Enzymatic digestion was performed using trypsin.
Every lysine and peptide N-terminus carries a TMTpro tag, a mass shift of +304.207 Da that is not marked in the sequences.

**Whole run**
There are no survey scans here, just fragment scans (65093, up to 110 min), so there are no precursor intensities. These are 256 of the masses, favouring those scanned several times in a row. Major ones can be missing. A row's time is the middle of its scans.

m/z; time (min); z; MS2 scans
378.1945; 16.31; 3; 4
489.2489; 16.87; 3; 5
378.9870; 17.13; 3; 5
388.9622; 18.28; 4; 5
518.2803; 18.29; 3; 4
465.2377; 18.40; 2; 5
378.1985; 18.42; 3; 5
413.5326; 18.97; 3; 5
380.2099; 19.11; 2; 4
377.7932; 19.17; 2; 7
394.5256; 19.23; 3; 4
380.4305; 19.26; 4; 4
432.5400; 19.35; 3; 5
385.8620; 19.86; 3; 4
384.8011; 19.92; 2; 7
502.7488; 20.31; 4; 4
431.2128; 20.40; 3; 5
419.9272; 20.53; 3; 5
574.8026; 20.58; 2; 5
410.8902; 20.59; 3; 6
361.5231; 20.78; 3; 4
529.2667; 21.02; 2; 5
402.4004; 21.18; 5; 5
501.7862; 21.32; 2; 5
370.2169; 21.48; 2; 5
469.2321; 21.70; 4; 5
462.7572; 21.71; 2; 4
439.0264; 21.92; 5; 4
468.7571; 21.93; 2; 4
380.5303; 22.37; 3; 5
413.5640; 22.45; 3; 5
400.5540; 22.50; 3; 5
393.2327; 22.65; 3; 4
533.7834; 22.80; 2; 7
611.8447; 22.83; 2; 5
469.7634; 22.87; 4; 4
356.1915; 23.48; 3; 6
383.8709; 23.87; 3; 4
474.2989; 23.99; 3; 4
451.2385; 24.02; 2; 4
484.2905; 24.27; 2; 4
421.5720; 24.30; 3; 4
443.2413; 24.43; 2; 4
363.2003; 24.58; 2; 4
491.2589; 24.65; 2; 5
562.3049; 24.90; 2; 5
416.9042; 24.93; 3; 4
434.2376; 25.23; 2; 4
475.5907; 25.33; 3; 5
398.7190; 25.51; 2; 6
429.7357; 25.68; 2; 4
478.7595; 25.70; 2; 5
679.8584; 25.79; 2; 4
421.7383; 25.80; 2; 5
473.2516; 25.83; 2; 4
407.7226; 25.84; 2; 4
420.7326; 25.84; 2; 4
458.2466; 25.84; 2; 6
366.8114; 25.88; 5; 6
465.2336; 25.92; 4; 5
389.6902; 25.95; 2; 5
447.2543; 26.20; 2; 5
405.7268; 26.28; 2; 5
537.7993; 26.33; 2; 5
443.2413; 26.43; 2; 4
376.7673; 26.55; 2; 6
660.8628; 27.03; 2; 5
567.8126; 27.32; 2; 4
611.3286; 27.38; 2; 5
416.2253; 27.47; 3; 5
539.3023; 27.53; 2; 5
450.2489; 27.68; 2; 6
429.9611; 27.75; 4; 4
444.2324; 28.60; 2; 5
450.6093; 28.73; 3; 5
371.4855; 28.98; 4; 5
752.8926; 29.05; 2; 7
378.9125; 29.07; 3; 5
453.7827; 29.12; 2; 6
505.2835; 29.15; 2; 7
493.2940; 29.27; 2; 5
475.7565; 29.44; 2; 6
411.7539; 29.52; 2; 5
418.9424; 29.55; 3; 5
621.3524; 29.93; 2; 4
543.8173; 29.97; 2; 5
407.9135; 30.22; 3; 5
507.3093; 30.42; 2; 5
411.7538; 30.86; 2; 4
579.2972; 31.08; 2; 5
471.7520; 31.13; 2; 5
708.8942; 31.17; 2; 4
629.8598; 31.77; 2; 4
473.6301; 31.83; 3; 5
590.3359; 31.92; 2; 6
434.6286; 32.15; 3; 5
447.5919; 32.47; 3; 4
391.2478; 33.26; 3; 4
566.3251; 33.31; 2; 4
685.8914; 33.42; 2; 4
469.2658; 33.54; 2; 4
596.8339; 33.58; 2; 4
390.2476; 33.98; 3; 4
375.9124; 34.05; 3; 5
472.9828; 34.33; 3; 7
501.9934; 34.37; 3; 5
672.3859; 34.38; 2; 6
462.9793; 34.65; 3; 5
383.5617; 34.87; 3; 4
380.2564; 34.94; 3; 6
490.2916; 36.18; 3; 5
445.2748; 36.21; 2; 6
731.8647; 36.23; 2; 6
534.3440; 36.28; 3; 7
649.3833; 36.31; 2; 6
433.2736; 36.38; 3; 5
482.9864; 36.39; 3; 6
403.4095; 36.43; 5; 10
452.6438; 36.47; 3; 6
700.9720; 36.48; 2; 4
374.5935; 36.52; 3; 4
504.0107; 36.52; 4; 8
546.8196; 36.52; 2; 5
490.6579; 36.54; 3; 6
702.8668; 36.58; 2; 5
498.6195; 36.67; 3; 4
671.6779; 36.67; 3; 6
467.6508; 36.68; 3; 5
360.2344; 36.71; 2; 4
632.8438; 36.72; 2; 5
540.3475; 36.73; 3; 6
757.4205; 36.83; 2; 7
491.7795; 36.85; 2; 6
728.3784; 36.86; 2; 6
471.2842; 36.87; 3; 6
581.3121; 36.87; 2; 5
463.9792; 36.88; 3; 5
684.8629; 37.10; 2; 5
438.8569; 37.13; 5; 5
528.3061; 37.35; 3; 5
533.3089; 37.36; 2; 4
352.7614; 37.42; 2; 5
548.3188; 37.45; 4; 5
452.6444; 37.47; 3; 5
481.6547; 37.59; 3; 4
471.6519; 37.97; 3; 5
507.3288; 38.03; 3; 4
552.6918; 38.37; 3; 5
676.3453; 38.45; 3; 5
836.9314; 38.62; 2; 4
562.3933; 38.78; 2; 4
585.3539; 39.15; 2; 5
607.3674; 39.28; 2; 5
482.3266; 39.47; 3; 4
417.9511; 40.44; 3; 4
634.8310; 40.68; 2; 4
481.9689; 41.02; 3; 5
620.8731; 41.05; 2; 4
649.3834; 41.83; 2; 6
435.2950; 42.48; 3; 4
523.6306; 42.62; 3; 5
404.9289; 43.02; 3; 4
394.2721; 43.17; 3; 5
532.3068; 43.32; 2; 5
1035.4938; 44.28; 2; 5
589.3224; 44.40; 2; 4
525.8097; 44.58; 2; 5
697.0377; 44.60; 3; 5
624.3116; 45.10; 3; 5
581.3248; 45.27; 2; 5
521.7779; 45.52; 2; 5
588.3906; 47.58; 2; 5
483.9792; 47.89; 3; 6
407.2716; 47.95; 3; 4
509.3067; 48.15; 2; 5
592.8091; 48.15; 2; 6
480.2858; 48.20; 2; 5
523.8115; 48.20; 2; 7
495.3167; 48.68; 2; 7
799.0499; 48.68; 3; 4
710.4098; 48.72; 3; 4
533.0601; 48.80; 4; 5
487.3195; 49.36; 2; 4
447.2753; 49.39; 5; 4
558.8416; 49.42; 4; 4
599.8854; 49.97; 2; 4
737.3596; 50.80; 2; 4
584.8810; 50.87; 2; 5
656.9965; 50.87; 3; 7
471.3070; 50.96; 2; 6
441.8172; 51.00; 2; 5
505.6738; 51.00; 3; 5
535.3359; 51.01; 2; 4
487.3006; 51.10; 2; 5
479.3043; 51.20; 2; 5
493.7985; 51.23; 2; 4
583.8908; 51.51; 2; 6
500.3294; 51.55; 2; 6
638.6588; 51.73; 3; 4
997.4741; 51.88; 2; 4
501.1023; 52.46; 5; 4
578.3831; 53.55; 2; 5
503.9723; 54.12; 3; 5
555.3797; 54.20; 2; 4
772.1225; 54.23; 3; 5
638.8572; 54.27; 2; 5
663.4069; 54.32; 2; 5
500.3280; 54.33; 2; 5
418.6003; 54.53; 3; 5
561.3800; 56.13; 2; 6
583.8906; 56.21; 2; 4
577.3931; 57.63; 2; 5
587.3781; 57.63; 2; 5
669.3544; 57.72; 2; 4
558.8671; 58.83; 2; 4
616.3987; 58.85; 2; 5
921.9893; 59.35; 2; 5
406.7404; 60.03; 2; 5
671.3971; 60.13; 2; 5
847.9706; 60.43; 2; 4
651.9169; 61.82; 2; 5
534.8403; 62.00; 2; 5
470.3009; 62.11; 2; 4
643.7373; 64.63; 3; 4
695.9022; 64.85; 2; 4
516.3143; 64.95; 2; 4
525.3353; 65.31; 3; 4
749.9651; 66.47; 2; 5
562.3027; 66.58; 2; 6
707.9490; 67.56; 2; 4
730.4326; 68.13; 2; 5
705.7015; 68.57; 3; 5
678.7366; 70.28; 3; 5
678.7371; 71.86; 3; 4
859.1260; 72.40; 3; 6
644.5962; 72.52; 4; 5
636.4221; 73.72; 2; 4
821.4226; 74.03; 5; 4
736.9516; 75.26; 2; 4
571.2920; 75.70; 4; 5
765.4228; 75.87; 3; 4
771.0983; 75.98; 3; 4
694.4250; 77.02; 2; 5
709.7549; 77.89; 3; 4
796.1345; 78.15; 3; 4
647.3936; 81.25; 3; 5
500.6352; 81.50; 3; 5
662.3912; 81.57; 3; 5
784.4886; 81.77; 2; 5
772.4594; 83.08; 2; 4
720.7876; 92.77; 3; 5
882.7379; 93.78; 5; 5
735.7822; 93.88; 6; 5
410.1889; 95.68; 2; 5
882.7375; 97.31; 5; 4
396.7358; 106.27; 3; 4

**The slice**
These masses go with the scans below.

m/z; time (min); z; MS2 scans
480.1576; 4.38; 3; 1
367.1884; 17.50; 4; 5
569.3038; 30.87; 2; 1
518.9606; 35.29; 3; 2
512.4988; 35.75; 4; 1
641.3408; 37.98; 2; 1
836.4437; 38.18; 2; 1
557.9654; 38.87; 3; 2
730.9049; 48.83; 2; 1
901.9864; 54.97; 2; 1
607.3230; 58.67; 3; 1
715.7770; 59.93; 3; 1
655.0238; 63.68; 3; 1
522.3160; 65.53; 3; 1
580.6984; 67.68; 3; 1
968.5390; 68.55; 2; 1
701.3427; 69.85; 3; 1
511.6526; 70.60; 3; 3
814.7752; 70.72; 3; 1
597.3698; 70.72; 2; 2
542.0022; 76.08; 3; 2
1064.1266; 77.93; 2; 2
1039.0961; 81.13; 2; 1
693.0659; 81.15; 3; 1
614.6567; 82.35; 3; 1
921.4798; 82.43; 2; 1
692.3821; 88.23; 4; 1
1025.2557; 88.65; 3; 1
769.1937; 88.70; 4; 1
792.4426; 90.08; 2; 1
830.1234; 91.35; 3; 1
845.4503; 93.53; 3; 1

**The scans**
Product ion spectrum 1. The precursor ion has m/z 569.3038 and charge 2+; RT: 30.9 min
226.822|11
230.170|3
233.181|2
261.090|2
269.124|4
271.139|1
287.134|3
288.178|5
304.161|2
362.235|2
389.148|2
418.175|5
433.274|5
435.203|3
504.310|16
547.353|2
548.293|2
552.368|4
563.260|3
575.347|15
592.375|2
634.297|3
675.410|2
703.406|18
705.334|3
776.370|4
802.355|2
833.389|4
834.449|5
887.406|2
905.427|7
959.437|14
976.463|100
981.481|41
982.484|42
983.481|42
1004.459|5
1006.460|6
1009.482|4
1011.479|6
Candidates: {"GAAAQMER": 0.99}
Matched peaks: int AAQ at 271.139, y2-NH3 at 287.134, y2 at 304.161, b1 at 362.235, int QME at 389.148, y3-NH3 at 418.175, b2 at 433.274, y3 at 435.203, b3 at 504.310, a4 at 547.353, y4 at 563.260, b4 at 575.347, y5 at 634.297, a5 at 675.410, b5 at 703.406, y6 at 705.334, y7 at 776.370, b6 at 834.449

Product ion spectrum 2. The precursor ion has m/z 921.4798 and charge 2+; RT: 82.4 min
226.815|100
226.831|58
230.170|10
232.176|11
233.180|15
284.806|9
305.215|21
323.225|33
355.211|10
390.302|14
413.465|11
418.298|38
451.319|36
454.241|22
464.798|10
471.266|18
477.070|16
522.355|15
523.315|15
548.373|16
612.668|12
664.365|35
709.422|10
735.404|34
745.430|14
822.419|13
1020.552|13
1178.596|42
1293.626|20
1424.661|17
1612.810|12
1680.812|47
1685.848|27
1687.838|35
Candidates: {"LMDAWVTYSPAQR": 0.99}
Matched peaks: tag ion at 305.215, a1 at 390.302, b1 at 418.298, y4-NH3 at 454.241, y4 at 471.266, b3 at 664.365, b4 at 735.404, y7 at 822.419, b6 at 1020.552, y10 at 1178.596, y11 at 1293.626, y12 at 1424.661

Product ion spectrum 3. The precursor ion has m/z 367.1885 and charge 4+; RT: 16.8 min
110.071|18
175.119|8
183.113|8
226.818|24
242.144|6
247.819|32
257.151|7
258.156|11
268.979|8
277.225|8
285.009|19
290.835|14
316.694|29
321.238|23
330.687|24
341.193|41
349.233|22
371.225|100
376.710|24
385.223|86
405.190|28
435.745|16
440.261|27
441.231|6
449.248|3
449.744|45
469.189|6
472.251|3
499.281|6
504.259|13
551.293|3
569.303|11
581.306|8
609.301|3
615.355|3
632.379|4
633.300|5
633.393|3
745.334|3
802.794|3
Candidates: {"RGNHEVM[Oxidation]M[Oxidation]R": 0.98}
Matched peaks: Imm-H at 110.071, y1 at 175.119, b4+++ at 257.151, y2-CH4SO at 258.156, b3++ at 316.694, b4-NH3++ at 376.710, b4++ at 385.223, y3-CH4SO at 405.190, b5-NH3++ at 441.231, b5++ at 449.744, y3 at 469.189, b6++ at 499.281, y4-CH4SO at 504.259, b3-NH3 at 615.355, b3 at 632.379, y5-CH4SO at 633.300

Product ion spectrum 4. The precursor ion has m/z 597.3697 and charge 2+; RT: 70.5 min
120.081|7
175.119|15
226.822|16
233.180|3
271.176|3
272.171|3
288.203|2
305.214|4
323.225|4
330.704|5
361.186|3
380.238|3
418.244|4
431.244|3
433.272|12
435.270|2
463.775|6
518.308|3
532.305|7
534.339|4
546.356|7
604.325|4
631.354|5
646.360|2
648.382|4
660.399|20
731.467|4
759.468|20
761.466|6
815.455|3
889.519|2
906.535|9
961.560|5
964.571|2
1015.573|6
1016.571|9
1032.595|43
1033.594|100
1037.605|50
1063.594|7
Candidates: {"QINVFLR": 0.99}
Matched peaks: Imm-F at 120.081, y1 at 175.119, y2-NH3 at 271.176, y2 at 288.203, tag ion at 305.214, int NVF at 361.186, y3-NH3 at 418.244, b1 at 433.272, y3 at 435.270, y4 at 534.339, b2 at 546.356, y5-NH3 at 631.354, y5 at 648.382, b3 at 660.399, a4 at 731.467, b4 at 759.468, y6 at 761.466, b5 at 906.535

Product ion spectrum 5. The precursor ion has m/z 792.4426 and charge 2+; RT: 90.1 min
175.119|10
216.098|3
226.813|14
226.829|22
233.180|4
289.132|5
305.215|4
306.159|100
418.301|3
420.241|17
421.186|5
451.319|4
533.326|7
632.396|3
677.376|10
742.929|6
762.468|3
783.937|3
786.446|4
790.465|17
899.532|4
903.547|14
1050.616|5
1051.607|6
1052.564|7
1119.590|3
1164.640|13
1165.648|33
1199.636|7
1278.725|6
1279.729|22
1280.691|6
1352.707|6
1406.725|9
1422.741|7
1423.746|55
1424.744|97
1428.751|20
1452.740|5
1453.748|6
Candidates: {"DLGSLIFIDMR": 0.99}
Matched peaks: y1 at 175.119, y2-NH3 at 289.132, tag ion at 305.215, y2 at 306.159, b1 at 420.241, y3 at 421.186, b2 at 533.326, b4 at 677.376, a5 at 762.468, precursor-NH3++ at 783.937, b5 at 790.465, b6 at 903.547, b7 at 1050.616, y10 at 1164.640, b9 at 1278.725

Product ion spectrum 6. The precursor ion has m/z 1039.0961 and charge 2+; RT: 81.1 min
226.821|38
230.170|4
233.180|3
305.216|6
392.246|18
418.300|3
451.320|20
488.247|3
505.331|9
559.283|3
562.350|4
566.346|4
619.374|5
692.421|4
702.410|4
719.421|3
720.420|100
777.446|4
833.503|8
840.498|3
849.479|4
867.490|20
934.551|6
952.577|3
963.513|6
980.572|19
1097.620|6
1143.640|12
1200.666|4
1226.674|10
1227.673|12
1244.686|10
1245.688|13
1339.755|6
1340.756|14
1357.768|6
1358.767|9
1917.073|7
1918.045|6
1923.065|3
Candidates: {"SIGGTFIYTIPGDK": 0.50, "SIGGTFIYTLPGDK": 0.50}
I/L variants: identical fragment masses.
Matched peaks for the first candidate: tag ion at 305.216, b1 at 392.246, y1 at 451.320, b2 at 505.331, b3 at 562.350, y2 at 566.346, b4 at 619.374, a5 at 692.421, b5-H2O at 702.410, b5 at 720.420, y5 at 833.503, b6-H2O at 849.479, b6 at 867.490, y6 at 934.551, a7 at 952.577, b7 at 980.572, y7 at 1097.620, b8 at 1143.640, b9-H2O at 1226.674, b9-H2O M+1 at 1227.673, b9 at 1244.686, b9 M+1 at 1245.688, b10-H2O at 1339.755, b10 at 1357.768, b10 M+1 at 1358.767

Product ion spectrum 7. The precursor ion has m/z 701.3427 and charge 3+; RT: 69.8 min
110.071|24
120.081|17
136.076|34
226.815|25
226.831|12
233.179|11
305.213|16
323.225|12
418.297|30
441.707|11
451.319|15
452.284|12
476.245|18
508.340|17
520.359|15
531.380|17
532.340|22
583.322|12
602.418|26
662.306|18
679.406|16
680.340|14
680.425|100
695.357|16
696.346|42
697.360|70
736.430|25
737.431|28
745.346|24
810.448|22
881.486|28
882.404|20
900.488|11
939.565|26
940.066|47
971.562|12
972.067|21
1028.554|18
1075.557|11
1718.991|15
Candidates: {"FMNLAFQHM[Oxidation]ADTAER": 0.99}
Matched peaks: Imm-H at 110.071, Imm-F at 120.081, tag ion at 305.213, b1 at 452.284, y4 at 476.245, b2 at 583.322, y6 at 662.306, b3-NH3 at 680.340, b3 at 697.360, y7-CH4SO at 745.346, b4 at 810.448, b5 at 881.486, y8-CH4SO at 882.404, b6 at 1028.554

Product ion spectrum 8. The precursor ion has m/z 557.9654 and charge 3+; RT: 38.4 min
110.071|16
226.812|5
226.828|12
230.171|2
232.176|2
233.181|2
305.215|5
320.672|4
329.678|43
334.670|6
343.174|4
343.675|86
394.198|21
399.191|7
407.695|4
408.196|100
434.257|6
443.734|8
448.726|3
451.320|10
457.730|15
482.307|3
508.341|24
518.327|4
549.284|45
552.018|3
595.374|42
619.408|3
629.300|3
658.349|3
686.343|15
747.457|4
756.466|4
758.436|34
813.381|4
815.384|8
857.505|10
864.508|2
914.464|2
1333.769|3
Candidates: {"EDHEVYSGK": 0.99}
Matched peaks: Imm-H at 110.071, tag ion at 305.215, b3-H2O++ at 334.670, b3++ at 343.675, b4-H2O++ at 399.191, b4++ at 408.196, b1 at 434.257, b5-H2O++ at 448.726, y1 at 451.320, b5++ at 457.730, y2 at 508.341, b2 at 549.284, y3 at 595.374, a3 at 658.349, b3 at 686.343, y4 at 758.436, b4 at 815.384, y5 at 857.505

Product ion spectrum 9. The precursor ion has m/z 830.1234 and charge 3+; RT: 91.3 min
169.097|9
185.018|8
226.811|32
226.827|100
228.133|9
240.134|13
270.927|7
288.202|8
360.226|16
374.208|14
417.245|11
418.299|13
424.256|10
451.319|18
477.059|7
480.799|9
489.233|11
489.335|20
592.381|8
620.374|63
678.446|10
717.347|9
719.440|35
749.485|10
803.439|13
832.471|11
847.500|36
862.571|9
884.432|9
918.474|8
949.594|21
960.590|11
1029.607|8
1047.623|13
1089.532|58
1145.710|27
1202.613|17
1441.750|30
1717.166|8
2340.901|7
Candidates: {"IAMVQLSPAALGNDMAAIELR": 0.99}
Matched peaks: int PA at 169.097, int VQ at 228.133, int PAA at 240.134, y2 at 288.202, y3 at 417.245, b1 at 418.299, b2 at 489.335, a3 at 592.381, b3 at 620.374, b4 at 719.440, y7 at 803.439, b5 at 847.500, y8 at 918.474, b6 at 960.590, b7-H2O at 1029.607, b7 at 1047.623, y10 at 1089.532, y11 at 1202.613, y14 at 1441.750

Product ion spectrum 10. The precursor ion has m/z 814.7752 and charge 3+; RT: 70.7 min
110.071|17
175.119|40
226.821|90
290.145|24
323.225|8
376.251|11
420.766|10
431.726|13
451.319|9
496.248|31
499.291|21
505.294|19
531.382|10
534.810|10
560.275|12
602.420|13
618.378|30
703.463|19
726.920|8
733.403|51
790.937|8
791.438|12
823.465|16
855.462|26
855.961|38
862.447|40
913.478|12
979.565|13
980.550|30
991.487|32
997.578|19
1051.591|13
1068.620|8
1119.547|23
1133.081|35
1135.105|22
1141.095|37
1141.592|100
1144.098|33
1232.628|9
Candidates: {"AEIDEEQLAAAPVIIREDR": 0.99}
Matched peaks: y1 at 175.119, y2 at 290.145, b1 at 376.251, y8++ at 499.291, b2 at 505.294, y9++ at 534.810, b3 at 618.378, b4 at 733.403, y14++ at 790.937, y14++ M+1 at 791.438, y15++ at 855.462, y15++ M+1 at 855.961, b5 at 862.447, y8-H2O at 979.565, y8-NH3 at 980.550, b6 at 991.487, y8 at 997.578, y9-NH3 at 1051.591, y9 at 1068.620, b7 at 1119.547, b8 at 1232.628

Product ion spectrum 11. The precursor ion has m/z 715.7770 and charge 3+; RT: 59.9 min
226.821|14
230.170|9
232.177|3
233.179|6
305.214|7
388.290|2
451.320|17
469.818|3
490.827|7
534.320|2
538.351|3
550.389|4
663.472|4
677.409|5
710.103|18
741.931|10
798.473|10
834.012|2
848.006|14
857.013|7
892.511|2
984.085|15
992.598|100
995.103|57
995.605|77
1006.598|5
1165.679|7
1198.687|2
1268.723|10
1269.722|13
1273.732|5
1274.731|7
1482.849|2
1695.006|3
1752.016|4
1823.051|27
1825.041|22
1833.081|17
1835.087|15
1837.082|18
Candidates: {"SKRPFEELVK": 0.99}
Matched peaks: tag ion at 305.214, y1 at 451.320, b3++ at 490.827, y2 at 550.389, y3 at 663.472, b6++ at 677.409, precursor-NH3+++ at 710.103, b7++ at 741.931, b8++ at 798.473, b9++ at 848.006, y7 at 1165.679, b7 at 1482.849, b9 at 1695.006

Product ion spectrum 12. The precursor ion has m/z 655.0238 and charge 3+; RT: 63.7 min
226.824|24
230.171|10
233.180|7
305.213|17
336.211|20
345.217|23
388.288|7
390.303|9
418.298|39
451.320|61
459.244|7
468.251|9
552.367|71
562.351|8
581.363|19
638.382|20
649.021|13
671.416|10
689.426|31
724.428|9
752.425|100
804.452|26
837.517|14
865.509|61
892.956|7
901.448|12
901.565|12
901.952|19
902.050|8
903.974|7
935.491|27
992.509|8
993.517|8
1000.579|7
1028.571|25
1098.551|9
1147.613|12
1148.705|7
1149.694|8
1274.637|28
Candidates: {"LYGNLYMDHTK": 0.99}
Matched peaks: tag ion at 305.213, y3-H2O++ at 336.211, y3++ at 345.217, a1 at 390.303, b1 at 418.298, y1 at 451.320, y5-H2O++ at 459.244, y5++ at 468.251, y2 at 552.367, b2 at 581.363, b3 at 638.382, precursor-H2O+++ at 649.021, y3-H2O at 671.416, y3 at 689.426, a4 at 724.428, b4 at 752.425, y4 at 804.452, a5 at 837.517, b5 at 865.509, y5 at 935.491, a6 at 1000.579, b6 at 1028.571, y6 at 1098.551, b8 at 1274.637

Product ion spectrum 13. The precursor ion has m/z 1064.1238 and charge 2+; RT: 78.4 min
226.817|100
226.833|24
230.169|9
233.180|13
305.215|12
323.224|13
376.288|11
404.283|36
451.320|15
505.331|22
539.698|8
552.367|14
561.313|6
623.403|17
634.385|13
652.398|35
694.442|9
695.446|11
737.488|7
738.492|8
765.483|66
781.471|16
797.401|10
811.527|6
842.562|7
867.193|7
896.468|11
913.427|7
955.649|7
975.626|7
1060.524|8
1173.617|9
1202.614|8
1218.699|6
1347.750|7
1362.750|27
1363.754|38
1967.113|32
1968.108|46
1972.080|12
Candidates: {"VTFLPINQESAATK": 0.90}
Matched peaks: tag ion at 305.215, a1 at 376.288, b1 at 404.283, y1 at 451.320, b2 at 505.331, y2 at 552.367, y3 at 623.403, b3-H2O at 634.385, b3 at 652.398, y4 at 694.442, a4 at 737.488, b4 at 765.483, y5 at 781.471, b6 at 975.626, y10 at 1362.750, y10 M+1 at 1363.754

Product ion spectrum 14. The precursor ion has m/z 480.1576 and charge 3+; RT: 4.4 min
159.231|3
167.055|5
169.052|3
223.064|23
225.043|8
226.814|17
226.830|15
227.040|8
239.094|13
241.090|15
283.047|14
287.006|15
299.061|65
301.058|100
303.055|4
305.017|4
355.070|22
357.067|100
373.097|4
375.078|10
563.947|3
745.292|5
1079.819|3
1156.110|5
Candidates: no peptide assigned

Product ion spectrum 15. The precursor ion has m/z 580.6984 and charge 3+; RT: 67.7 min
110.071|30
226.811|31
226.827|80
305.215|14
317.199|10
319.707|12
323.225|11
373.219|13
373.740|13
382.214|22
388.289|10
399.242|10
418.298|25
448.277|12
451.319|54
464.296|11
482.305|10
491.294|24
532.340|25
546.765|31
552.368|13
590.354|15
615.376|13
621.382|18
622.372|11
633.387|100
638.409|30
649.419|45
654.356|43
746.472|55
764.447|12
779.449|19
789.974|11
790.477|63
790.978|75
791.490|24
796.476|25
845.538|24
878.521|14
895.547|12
Candidates: {"INTIVVSAPPLRR": 0.99}
Matched peaks: tag ion at 305.215, y5++ at 319.707, b1 at 418.298, y8++ at 448.277, int PPLR at 464.296, b2 at 532.340, b3-H2O at 615.376, y5-NH3 at 621.382, b3 at 633.387, y5 at 638.409, b4 at 746.472, y7-NH3 at 779.449, y7 at 796.476, b5 at 845.538, y8-NH3 at 878.521, y8 at 895.547

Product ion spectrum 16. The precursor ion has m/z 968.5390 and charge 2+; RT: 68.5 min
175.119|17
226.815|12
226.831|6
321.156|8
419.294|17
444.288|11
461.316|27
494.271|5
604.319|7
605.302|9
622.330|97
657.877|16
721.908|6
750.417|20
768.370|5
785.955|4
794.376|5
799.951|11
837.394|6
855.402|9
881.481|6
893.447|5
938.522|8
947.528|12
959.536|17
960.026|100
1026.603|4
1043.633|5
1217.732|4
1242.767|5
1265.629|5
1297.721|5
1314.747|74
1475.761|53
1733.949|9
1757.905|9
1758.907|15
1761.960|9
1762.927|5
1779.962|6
Candidates: {"RPLSWVVGDQGVYR": 0.99}
Matched peaks: y1 at 175.119, y2-NH3 at 321.156, b1 at 461.316, y4 at 494.271, y5-NH3 at 605.302, y5 at 622.330, b9++ at 657.877, b10++ at 721.908, b11++ at 750.417, y7 at 794.376, b12++ at 799.951, b13++ at 881.481, y8 at 893.447, precursor-H2O++ at 959.536, precursor-NH3++ at 960.026, b6-NH3 at 1026.603, b6 at 1043.633, y11 at 1265.629, b9-NH3 at 1297.721, b9 at 1314.747, y13 at 1475.761, b13 at 1761.960

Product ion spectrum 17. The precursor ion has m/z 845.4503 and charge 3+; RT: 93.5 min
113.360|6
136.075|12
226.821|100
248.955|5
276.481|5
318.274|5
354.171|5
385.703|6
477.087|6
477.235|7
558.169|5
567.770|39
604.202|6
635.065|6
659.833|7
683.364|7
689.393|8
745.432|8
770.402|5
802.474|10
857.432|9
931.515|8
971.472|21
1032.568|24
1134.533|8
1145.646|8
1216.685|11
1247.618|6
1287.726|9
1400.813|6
Candidates: {"ASYGSSNYIAAITQ[Deamidated]LAQTTLR": 0.98}
Matched peaks: Imm-Y at 136.075, b4 at 683.364, y6 at 689.393, b5 at 770.402, y7 at 802.474, b6 at 857.432, y8 at 931.515, b7 at 971.472, y9 at 1032.568, b8 at 1134.533, y10 at 1145.646, y11 at 1216.685, b9 at 1247.618, y12 at 1287.726, y13 at 1400.813

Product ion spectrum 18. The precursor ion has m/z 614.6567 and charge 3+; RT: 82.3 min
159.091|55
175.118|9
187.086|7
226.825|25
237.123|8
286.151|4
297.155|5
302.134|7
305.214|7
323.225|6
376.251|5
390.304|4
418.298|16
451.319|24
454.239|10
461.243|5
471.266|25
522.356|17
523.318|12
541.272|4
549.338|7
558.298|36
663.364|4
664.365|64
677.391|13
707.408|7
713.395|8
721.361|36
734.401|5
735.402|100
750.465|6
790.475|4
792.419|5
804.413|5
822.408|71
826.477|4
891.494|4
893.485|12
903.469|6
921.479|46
Same neutral mass as scan 2, at another charge and at about the same time. Shared peaks include that scan's b1, b3, b4, y4 and y7.
Candidates: {"LMDAWVTYSPAQR": 0.99}
Matched peaks: Imm-W at 159.091, y1 at 175.118, y2-NH3 at 286.151, int PAQ at 297.155, tag ion at 305.214, a1 at 390.304, b1 at 418.298, y4-NH3 at 454.239, y8++ at 461.243, y4 at 471.266, y5-NH3 at 541.272, b2 at 549.338, y5 at 558.298, b3 at 664.365, a4 at 707.408, y6 at 721.361, b4 at 735.402, y7 at 822.408, a5 at 893.485, b5-H2O at 903.469, b5 at 921.479

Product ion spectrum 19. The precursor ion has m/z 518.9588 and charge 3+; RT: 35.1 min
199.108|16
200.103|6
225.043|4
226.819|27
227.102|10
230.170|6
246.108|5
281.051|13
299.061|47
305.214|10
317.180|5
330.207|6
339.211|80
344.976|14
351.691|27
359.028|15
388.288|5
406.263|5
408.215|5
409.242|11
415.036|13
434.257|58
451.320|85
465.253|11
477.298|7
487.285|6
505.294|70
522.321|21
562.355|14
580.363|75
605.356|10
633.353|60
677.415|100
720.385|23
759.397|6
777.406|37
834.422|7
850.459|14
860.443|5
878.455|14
Candidates: {"EAQSGTPEK": 0.99}
Matched peaks: int TP at 199.108, int AQ at 200.103, int PE at 227.102, int SGT at 246.108, tag ion at 305.214, y3-H2O++ at 330.207, y3++ at 339.211, a1 at 406.263, y5-H2O++ at 409.242, b1 at 434.257, y1 at 451.320, a2 at 477.298, b2-H2O at 487.285, b2 at 505.294, y2-H2O at 562.355, y2 at 580.363, a3 at 605.356, b3 at 633.353, y3 at 677.415, b4 at 720.385, b5-H2O at 759.397, b5 at 777.406, a6 at 850.459, b6-H2O at 860.443, b6 at 878.455

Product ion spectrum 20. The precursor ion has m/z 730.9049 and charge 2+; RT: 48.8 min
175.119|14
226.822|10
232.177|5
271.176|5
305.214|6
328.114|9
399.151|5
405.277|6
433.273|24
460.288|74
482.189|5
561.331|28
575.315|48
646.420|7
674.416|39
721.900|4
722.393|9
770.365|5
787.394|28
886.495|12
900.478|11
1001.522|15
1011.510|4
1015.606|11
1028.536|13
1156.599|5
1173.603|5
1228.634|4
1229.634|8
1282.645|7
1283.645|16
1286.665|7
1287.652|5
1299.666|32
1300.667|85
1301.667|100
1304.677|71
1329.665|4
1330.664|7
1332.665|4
Candidates: {"QQLPDDATLR": 0.99}
Matched peaks: y1 at 175.119, y2-NH3 at 271.176, tag ion at 305.214, int PDD at 328.114, int PDDA at 399.151, a1 at 405.277, b1 at 433.273, y4 at 460.288, b2 at 561.331, y5 at 575.315, a3 at 646.420, b3 at 674.416, precursor-H2O++ at 721.900, precursor-NH3++ at 722.393, y7-NH3 at 770.365, y7 at 787.394, b5 at 886.495, y8 at 900.478, b6 at 1001.522, y9-NH3 at 1011.510, y9 at 1028.536, b8 at 1173.603

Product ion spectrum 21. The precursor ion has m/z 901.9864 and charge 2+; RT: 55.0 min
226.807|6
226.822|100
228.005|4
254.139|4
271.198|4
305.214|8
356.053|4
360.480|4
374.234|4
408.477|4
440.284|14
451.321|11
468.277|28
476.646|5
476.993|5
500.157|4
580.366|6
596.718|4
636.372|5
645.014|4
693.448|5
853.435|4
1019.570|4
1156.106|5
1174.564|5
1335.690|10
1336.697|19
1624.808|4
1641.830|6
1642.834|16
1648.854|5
Candidates: {"YPATDEEIEK": 0.99}
Matched peaks: tag ion at 305.214, a1 at 440.284, y1 at 451.321, b1 at 468.277, y2 at 580.366, b3 at 636.372, y3 at 693.448, y9 at 1335.690

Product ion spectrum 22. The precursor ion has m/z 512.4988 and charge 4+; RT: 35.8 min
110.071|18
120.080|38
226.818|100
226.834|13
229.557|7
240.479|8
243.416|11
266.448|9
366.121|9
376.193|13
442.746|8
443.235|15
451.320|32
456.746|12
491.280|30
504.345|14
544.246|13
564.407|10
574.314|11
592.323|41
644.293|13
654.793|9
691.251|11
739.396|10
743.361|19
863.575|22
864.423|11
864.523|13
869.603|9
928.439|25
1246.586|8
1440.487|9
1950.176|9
Candidates: {"GETFADGHGQVMHSNR": 0.90}
Matched peaks: Imm-H at 110.071, Imm-F at 120.080, y3 at 376.193, b2 at 491.280, b3-H2O at 574.314, b3 at 592.323, y5 at 644.293, y12++ at 654.793, b4 at 739.396, y6 at 743.361, y8 at 928.439

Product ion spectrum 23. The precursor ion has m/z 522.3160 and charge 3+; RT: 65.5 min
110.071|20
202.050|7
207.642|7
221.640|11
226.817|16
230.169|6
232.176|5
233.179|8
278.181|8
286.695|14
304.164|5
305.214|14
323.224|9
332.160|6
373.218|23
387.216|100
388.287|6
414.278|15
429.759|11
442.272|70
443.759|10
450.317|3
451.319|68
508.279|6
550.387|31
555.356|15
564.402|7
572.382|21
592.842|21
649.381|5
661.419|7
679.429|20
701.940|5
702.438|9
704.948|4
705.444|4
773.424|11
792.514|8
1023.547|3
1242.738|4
Candidates: {"HLW[Dioxidation]LEVK": 0.90}
Matched peaks: Imm-H at 110.071, b1++ at 221.640, b2++ at 278.181, int LW[Dioxidation]-CO at 304.164, tag ion at 305.214, int LW[Dioxidation] at 332.160, b3++ at 387.216, a1 at 414.278, b1 at 442.272, b4++ at 443.759, y1 at 451.319, b5++ at 508.279, y2 at 550.387, b2 at 555.356, y3-H2O at 661.419, y3 at 679.429, b3 at 773.424, y4 at 792.514

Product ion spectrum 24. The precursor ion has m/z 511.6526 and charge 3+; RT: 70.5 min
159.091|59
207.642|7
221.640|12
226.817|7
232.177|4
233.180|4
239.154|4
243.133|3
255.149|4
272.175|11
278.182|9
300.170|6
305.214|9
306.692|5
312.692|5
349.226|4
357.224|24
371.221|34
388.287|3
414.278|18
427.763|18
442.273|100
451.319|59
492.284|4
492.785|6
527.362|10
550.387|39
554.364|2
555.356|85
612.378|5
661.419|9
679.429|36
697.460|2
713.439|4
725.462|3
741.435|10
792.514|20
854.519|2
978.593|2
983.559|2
Relative to scan 23, the neutral mass is about 31.99 Da lighter. Recurring here: that scan's b1, b1++, b2, b2++, y1, y2, y3 and y4. Moved by the same mass, divided by the ion's charge: that scan's b3 to 741.435, b3++ to 371.221, b4++ to 427.763, b5++ to 492.284.
Candidates: {"HLWLEVK": 0.99}
Matched peaks: Imm-W at 159.091, b1++ at 221.640, int LE at 243.133, int LW-CO at 272.175, b2++ at 278.182, int LW at 300.170, tag ion at 305.214, b3++ at 371.221, a1 at 414.278, b4++ at 427.763, b1 at 442.273, y1 at 451.319, b5++ at 492.284, a2 at 527.362, y2 at 550.387, b2 at 555.356, y3-H2O at 661.419, y3 at 679.429, a3 at 713.439, b3 at 741.435, y4 at 792.514, b4 at 854.519, y5 at 978.593, b5 at 983.559

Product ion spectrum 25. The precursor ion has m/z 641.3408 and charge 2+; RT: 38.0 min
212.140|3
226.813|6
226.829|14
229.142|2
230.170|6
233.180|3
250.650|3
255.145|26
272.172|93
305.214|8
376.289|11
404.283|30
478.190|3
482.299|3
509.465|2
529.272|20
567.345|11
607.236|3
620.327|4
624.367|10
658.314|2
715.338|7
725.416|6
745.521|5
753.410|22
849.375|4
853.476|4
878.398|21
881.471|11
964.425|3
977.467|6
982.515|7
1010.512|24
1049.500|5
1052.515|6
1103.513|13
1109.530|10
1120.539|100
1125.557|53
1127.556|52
Candidates: {"VYGEQEPR": 0.99}
Matched peaks: y2-NH3 at 255.145, y2 at 272.172, tag ion at 305.214, a1 at 376.289, b1 at 404.283, int YGEQ at 478.190, y4 at 529.272, b2 at 567.345, b3 at 624.367, y5 at 658.314, y6 at 715.338, a4 at 725.416, b4 at 753.410, a5 at 853.476, y7 at 878.398, b5 at 881.471, a6 at 982.515, b6 at 1010.512

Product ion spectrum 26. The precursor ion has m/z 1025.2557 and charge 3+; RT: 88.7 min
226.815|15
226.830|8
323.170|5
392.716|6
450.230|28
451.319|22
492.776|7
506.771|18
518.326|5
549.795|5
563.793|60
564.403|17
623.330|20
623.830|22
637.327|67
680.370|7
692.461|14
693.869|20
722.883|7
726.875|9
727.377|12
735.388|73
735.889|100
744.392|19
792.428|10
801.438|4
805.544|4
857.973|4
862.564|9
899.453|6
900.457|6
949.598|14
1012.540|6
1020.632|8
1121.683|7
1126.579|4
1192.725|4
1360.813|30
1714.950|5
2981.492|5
Candidates: {"AAAHEDINFITILPAATASGLQLK": 0.99}
Matched peaks: b5++ at 392.716, b6++ at 450.230, y1 at 451.319, b7++ at 506.771, b3 at 518.326, b8++ at 563.793, y2 at 564.403, b9++ at 637.327, y3 at 692.461, b10++ at 693.869, b11-H2O++ at 735.388, b11-H2O++ M+1 at 735.889, b11++ at 744.392, b12-NH3++ at 792.428, y4 at 805.544, y5 at 862.564, b6 at 899.453, b6 M+1 at 900.457, y6 at 949.598, b7 at 1012.540, y7 at 1020.632, y8 at 1121.683, b8 at 1126.579, y9 at 1192.725, y11 at 1360.813

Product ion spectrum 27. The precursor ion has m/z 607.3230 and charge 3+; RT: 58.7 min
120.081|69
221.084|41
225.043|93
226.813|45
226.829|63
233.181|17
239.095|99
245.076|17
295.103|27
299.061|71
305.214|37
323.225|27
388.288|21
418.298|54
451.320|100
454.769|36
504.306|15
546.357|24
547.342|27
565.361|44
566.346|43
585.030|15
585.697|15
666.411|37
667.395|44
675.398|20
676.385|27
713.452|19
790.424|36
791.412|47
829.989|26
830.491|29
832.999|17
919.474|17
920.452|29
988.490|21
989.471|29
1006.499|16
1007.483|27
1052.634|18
Candidates: {"LQEDESFTN[Deamidated]K": 0.65, "LQ[Deamidated]EDESFTNK": 0.30}
The peaks do not settle the modification site.
Matched peaks for the first candidate: Imm-F at 120.081, tag ion at 305.214, b1 at 418.298, y1 at 451.320, b2 at 546.357, y2 at 566.346, y3 at 667.395, b3 at 675.398, b4 at 790.424, b5 at 919.474, b6-H2O at 988.490, b6-NH3 at 989.471, b6 at 1006.499

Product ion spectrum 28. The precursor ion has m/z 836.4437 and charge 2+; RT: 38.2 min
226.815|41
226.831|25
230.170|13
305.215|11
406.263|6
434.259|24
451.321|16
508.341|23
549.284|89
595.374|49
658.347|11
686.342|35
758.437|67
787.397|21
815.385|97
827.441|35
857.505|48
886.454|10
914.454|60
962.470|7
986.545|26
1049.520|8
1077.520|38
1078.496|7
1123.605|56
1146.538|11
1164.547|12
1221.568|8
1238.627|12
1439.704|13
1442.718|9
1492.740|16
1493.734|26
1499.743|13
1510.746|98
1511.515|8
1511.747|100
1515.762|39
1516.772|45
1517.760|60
The same neutral mass as scan 8, in a different charge state and at about the same time. The peaks in common include that scan's b2, b3, b4, y1, y2, y3, y4 and y5.
Candidates: {"EDHEVYSGK": 0.99}
Matched peaks: tag ion at 305.215, a1 at 406.263, b1 at 434.259, y1 at 451.321, y2 at 508.341, b2 at 549.284, y3 at 595.374, a3 at 658.347, b3 at 686.342, y4 at 758.437, b4 at 815.385, precursor-H2O++ at 827.441, y5 at 857.505, a5 at 886.454, b5 at 914.454, y6 at 986.545, a6 at 1049.520, b6 at 1077.520, y7 at 1123.605, b7-H2O at 1146.538, b7 at 1164.547, b8 at 1221.568, y8 at 1238.627

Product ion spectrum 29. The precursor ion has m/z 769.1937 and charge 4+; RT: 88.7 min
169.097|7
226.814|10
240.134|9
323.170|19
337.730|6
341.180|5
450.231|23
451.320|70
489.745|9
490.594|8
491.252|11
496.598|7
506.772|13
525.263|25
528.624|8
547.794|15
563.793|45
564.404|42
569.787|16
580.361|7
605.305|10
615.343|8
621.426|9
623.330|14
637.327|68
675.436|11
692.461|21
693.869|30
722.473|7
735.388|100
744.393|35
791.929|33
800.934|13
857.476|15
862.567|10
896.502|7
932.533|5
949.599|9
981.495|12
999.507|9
The same neutral mass as scan 26, at another charge and at about the same time. Shared peaks include scan 26's b9++, b10++, b11++, y1, y2, y3, y5 and y6.
Candidates: {"AAAHEDINFITILPAATASGLQLK": 0.99}
Matched peaks: int PA at 169.097, int PAA at 240.134, int PAAT at 341.180, b6++ at 450.231, y1 at 451.320, b7++ at 506.772, b8++ at 563.793, y2 at 564.404, b9++ at 637.327, y3-NH3 at 675.436, y3 at 692.461, b10++ at 693.869, b11-H2O++ at 735.388, b11++ at 744.393, b12-H2O++ at 791.929, b12++ at 800.934, b13++ at 857.476, y5 at 862.567, y6 at 949.599

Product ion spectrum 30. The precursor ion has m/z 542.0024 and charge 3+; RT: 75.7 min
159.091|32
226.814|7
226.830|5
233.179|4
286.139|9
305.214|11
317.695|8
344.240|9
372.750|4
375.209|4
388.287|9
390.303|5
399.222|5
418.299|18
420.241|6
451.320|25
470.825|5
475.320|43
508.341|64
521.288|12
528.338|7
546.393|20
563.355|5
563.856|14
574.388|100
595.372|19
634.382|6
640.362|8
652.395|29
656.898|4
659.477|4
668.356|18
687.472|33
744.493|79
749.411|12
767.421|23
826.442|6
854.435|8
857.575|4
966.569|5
Candidates: {"LLRGLDSNK": 0.65, "something else": 0.35}
Matched peaks: y3-H2O++ at 317.695, b3++ at 344.240, b4++ at 372.750, y4-H2O++ at 375.209, a1 at 390.303, y1 at 451.320, y3-H2O at 634.382, a3 at 659.477, b3 at 687.472, b4 at 744.493, b5 at 857.575

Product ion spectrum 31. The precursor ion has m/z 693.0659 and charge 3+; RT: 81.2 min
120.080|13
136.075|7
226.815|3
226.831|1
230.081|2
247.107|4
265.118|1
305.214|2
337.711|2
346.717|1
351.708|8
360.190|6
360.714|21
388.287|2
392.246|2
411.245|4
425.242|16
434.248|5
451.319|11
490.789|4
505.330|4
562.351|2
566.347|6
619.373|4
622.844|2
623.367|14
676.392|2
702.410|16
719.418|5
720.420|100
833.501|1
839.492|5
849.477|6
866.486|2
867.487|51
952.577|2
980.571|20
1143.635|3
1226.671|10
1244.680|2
Candidates: {"SIGGTFIYTIPGDK": 0.50, "SIGGTFIYTLPGDK": 0.50}
I/L variants: identical fragment masses.
Matched peaks for the first candidate: Imm-F at 120.080, Imm-Y at 136.075, int YT-H2O at 247.107, int YT at 265.118, tag ion at 305.214, y4-H2O++ at 351.708, y4++ at 360.714, b1 at 392.246, y1 at 451.319, b2 at 505.330, b3 at 562.351, y2 at 566.347, b4 at 619.373, y3 at 623.367, b5-H2O at 702.410, b5 at 720.420, y5 at 833.501, a6 at 839.492, b6-H2O at 849.477, b6 at 867.487, a7 at 952.577, b7 at 980.571, b8 at 1143.635, b9-H2O at 1226.671, b9 at 1244.680

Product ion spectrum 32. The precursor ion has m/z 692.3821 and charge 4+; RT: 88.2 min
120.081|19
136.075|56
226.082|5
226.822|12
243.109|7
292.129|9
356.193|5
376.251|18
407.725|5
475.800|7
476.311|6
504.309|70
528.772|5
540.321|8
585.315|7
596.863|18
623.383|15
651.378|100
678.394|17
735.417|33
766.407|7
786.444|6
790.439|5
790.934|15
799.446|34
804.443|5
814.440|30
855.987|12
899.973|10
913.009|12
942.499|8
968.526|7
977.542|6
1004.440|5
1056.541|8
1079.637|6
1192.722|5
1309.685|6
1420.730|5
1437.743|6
Candidates: {"AQFYQNLQNYLETELKR": 0.99}
Matched peaks: Imm-F at 120.081, Imm-Y at 136.075, int QN at 243.109, int YQ at 292.129, int QNL at 356.193, b1 at 376.251, y5++ at 475.800, a2 at 476.311, b2 at 504.309, y6++ at 540.321, y7++ at 596.863, a3 at 623.383, b3 at 651.378, y8++ at 678.394, y9++ at 735.417, a4 at 786.444, y10-H2O++ at 790.439, y10-NH3++ at 790.934, y10++ at 799.446, b4 at 814.440, y11++ at 855.987, y12++ at 913.009, b5 at 942.499, y13-NH3++ at 968.526, b6 at 1056.541, y6 at 1079.637, y7 at 1192.722

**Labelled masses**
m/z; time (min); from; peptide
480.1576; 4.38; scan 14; unknown
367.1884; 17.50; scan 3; RGNHEVM[Oxidation]M[Oxidation]R
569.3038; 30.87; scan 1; GAAAQMER
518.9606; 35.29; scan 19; EAQSGTPEK
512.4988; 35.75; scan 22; GETFADGHGQVMHSNR
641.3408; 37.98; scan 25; VYGEQEPR
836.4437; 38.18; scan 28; EDHEVYSGK
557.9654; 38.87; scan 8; EDHEVYSGK
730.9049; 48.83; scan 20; QQLPDDATLR
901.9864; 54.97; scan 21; YPATDEEIEK
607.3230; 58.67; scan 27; LQEDESFTN[Deamidated]K (site uncertain)
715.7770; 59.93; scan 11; SKRPFEELVK
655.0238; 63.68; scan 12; LYGNLYMDHTK
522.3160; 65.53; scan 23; HLW[Dioxidation]LEVK
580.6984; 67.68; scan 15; INTIVVSAPPLRR
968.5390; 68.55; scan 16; RPLSWVVGDQGVYR
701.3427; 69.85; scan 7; FMNLAFQHM[Oxidation]ADTAER
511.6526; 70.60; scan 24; HLWLEVK
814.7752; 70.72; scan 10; AEIDEEQLAAAPVIIREDR
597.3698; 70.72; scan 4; QINVFLR
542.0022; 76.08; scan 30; LLRGLDSNK (uncertain)
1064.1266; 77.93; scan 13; VTFLPINQESAATK
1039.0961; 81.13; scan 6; SIGGTFIYTIPGDK (I or L uncertain)
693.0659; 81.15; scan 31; SIGGTFIYTIPGDK (I or L uncertain)
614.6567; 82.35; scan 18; LMDAWVTYSPAQR
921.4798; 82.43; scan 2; LMDAWVTYSPAQR
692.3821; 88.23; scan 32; AQFYQNLQNYLETELKR
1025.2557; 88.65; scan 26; AAAHEDINFITILPAATASGLQLK
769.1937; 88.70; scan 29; AAAHEDINFITILPAATASGLQLK
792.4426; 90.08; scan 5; DLGSLIFIDMR
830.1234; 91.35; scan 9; IAMVQLSPAALGNDMAAIELR
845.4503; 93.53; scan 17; ASYGSSNYIAAITQ[Deamidated]LAQTTLR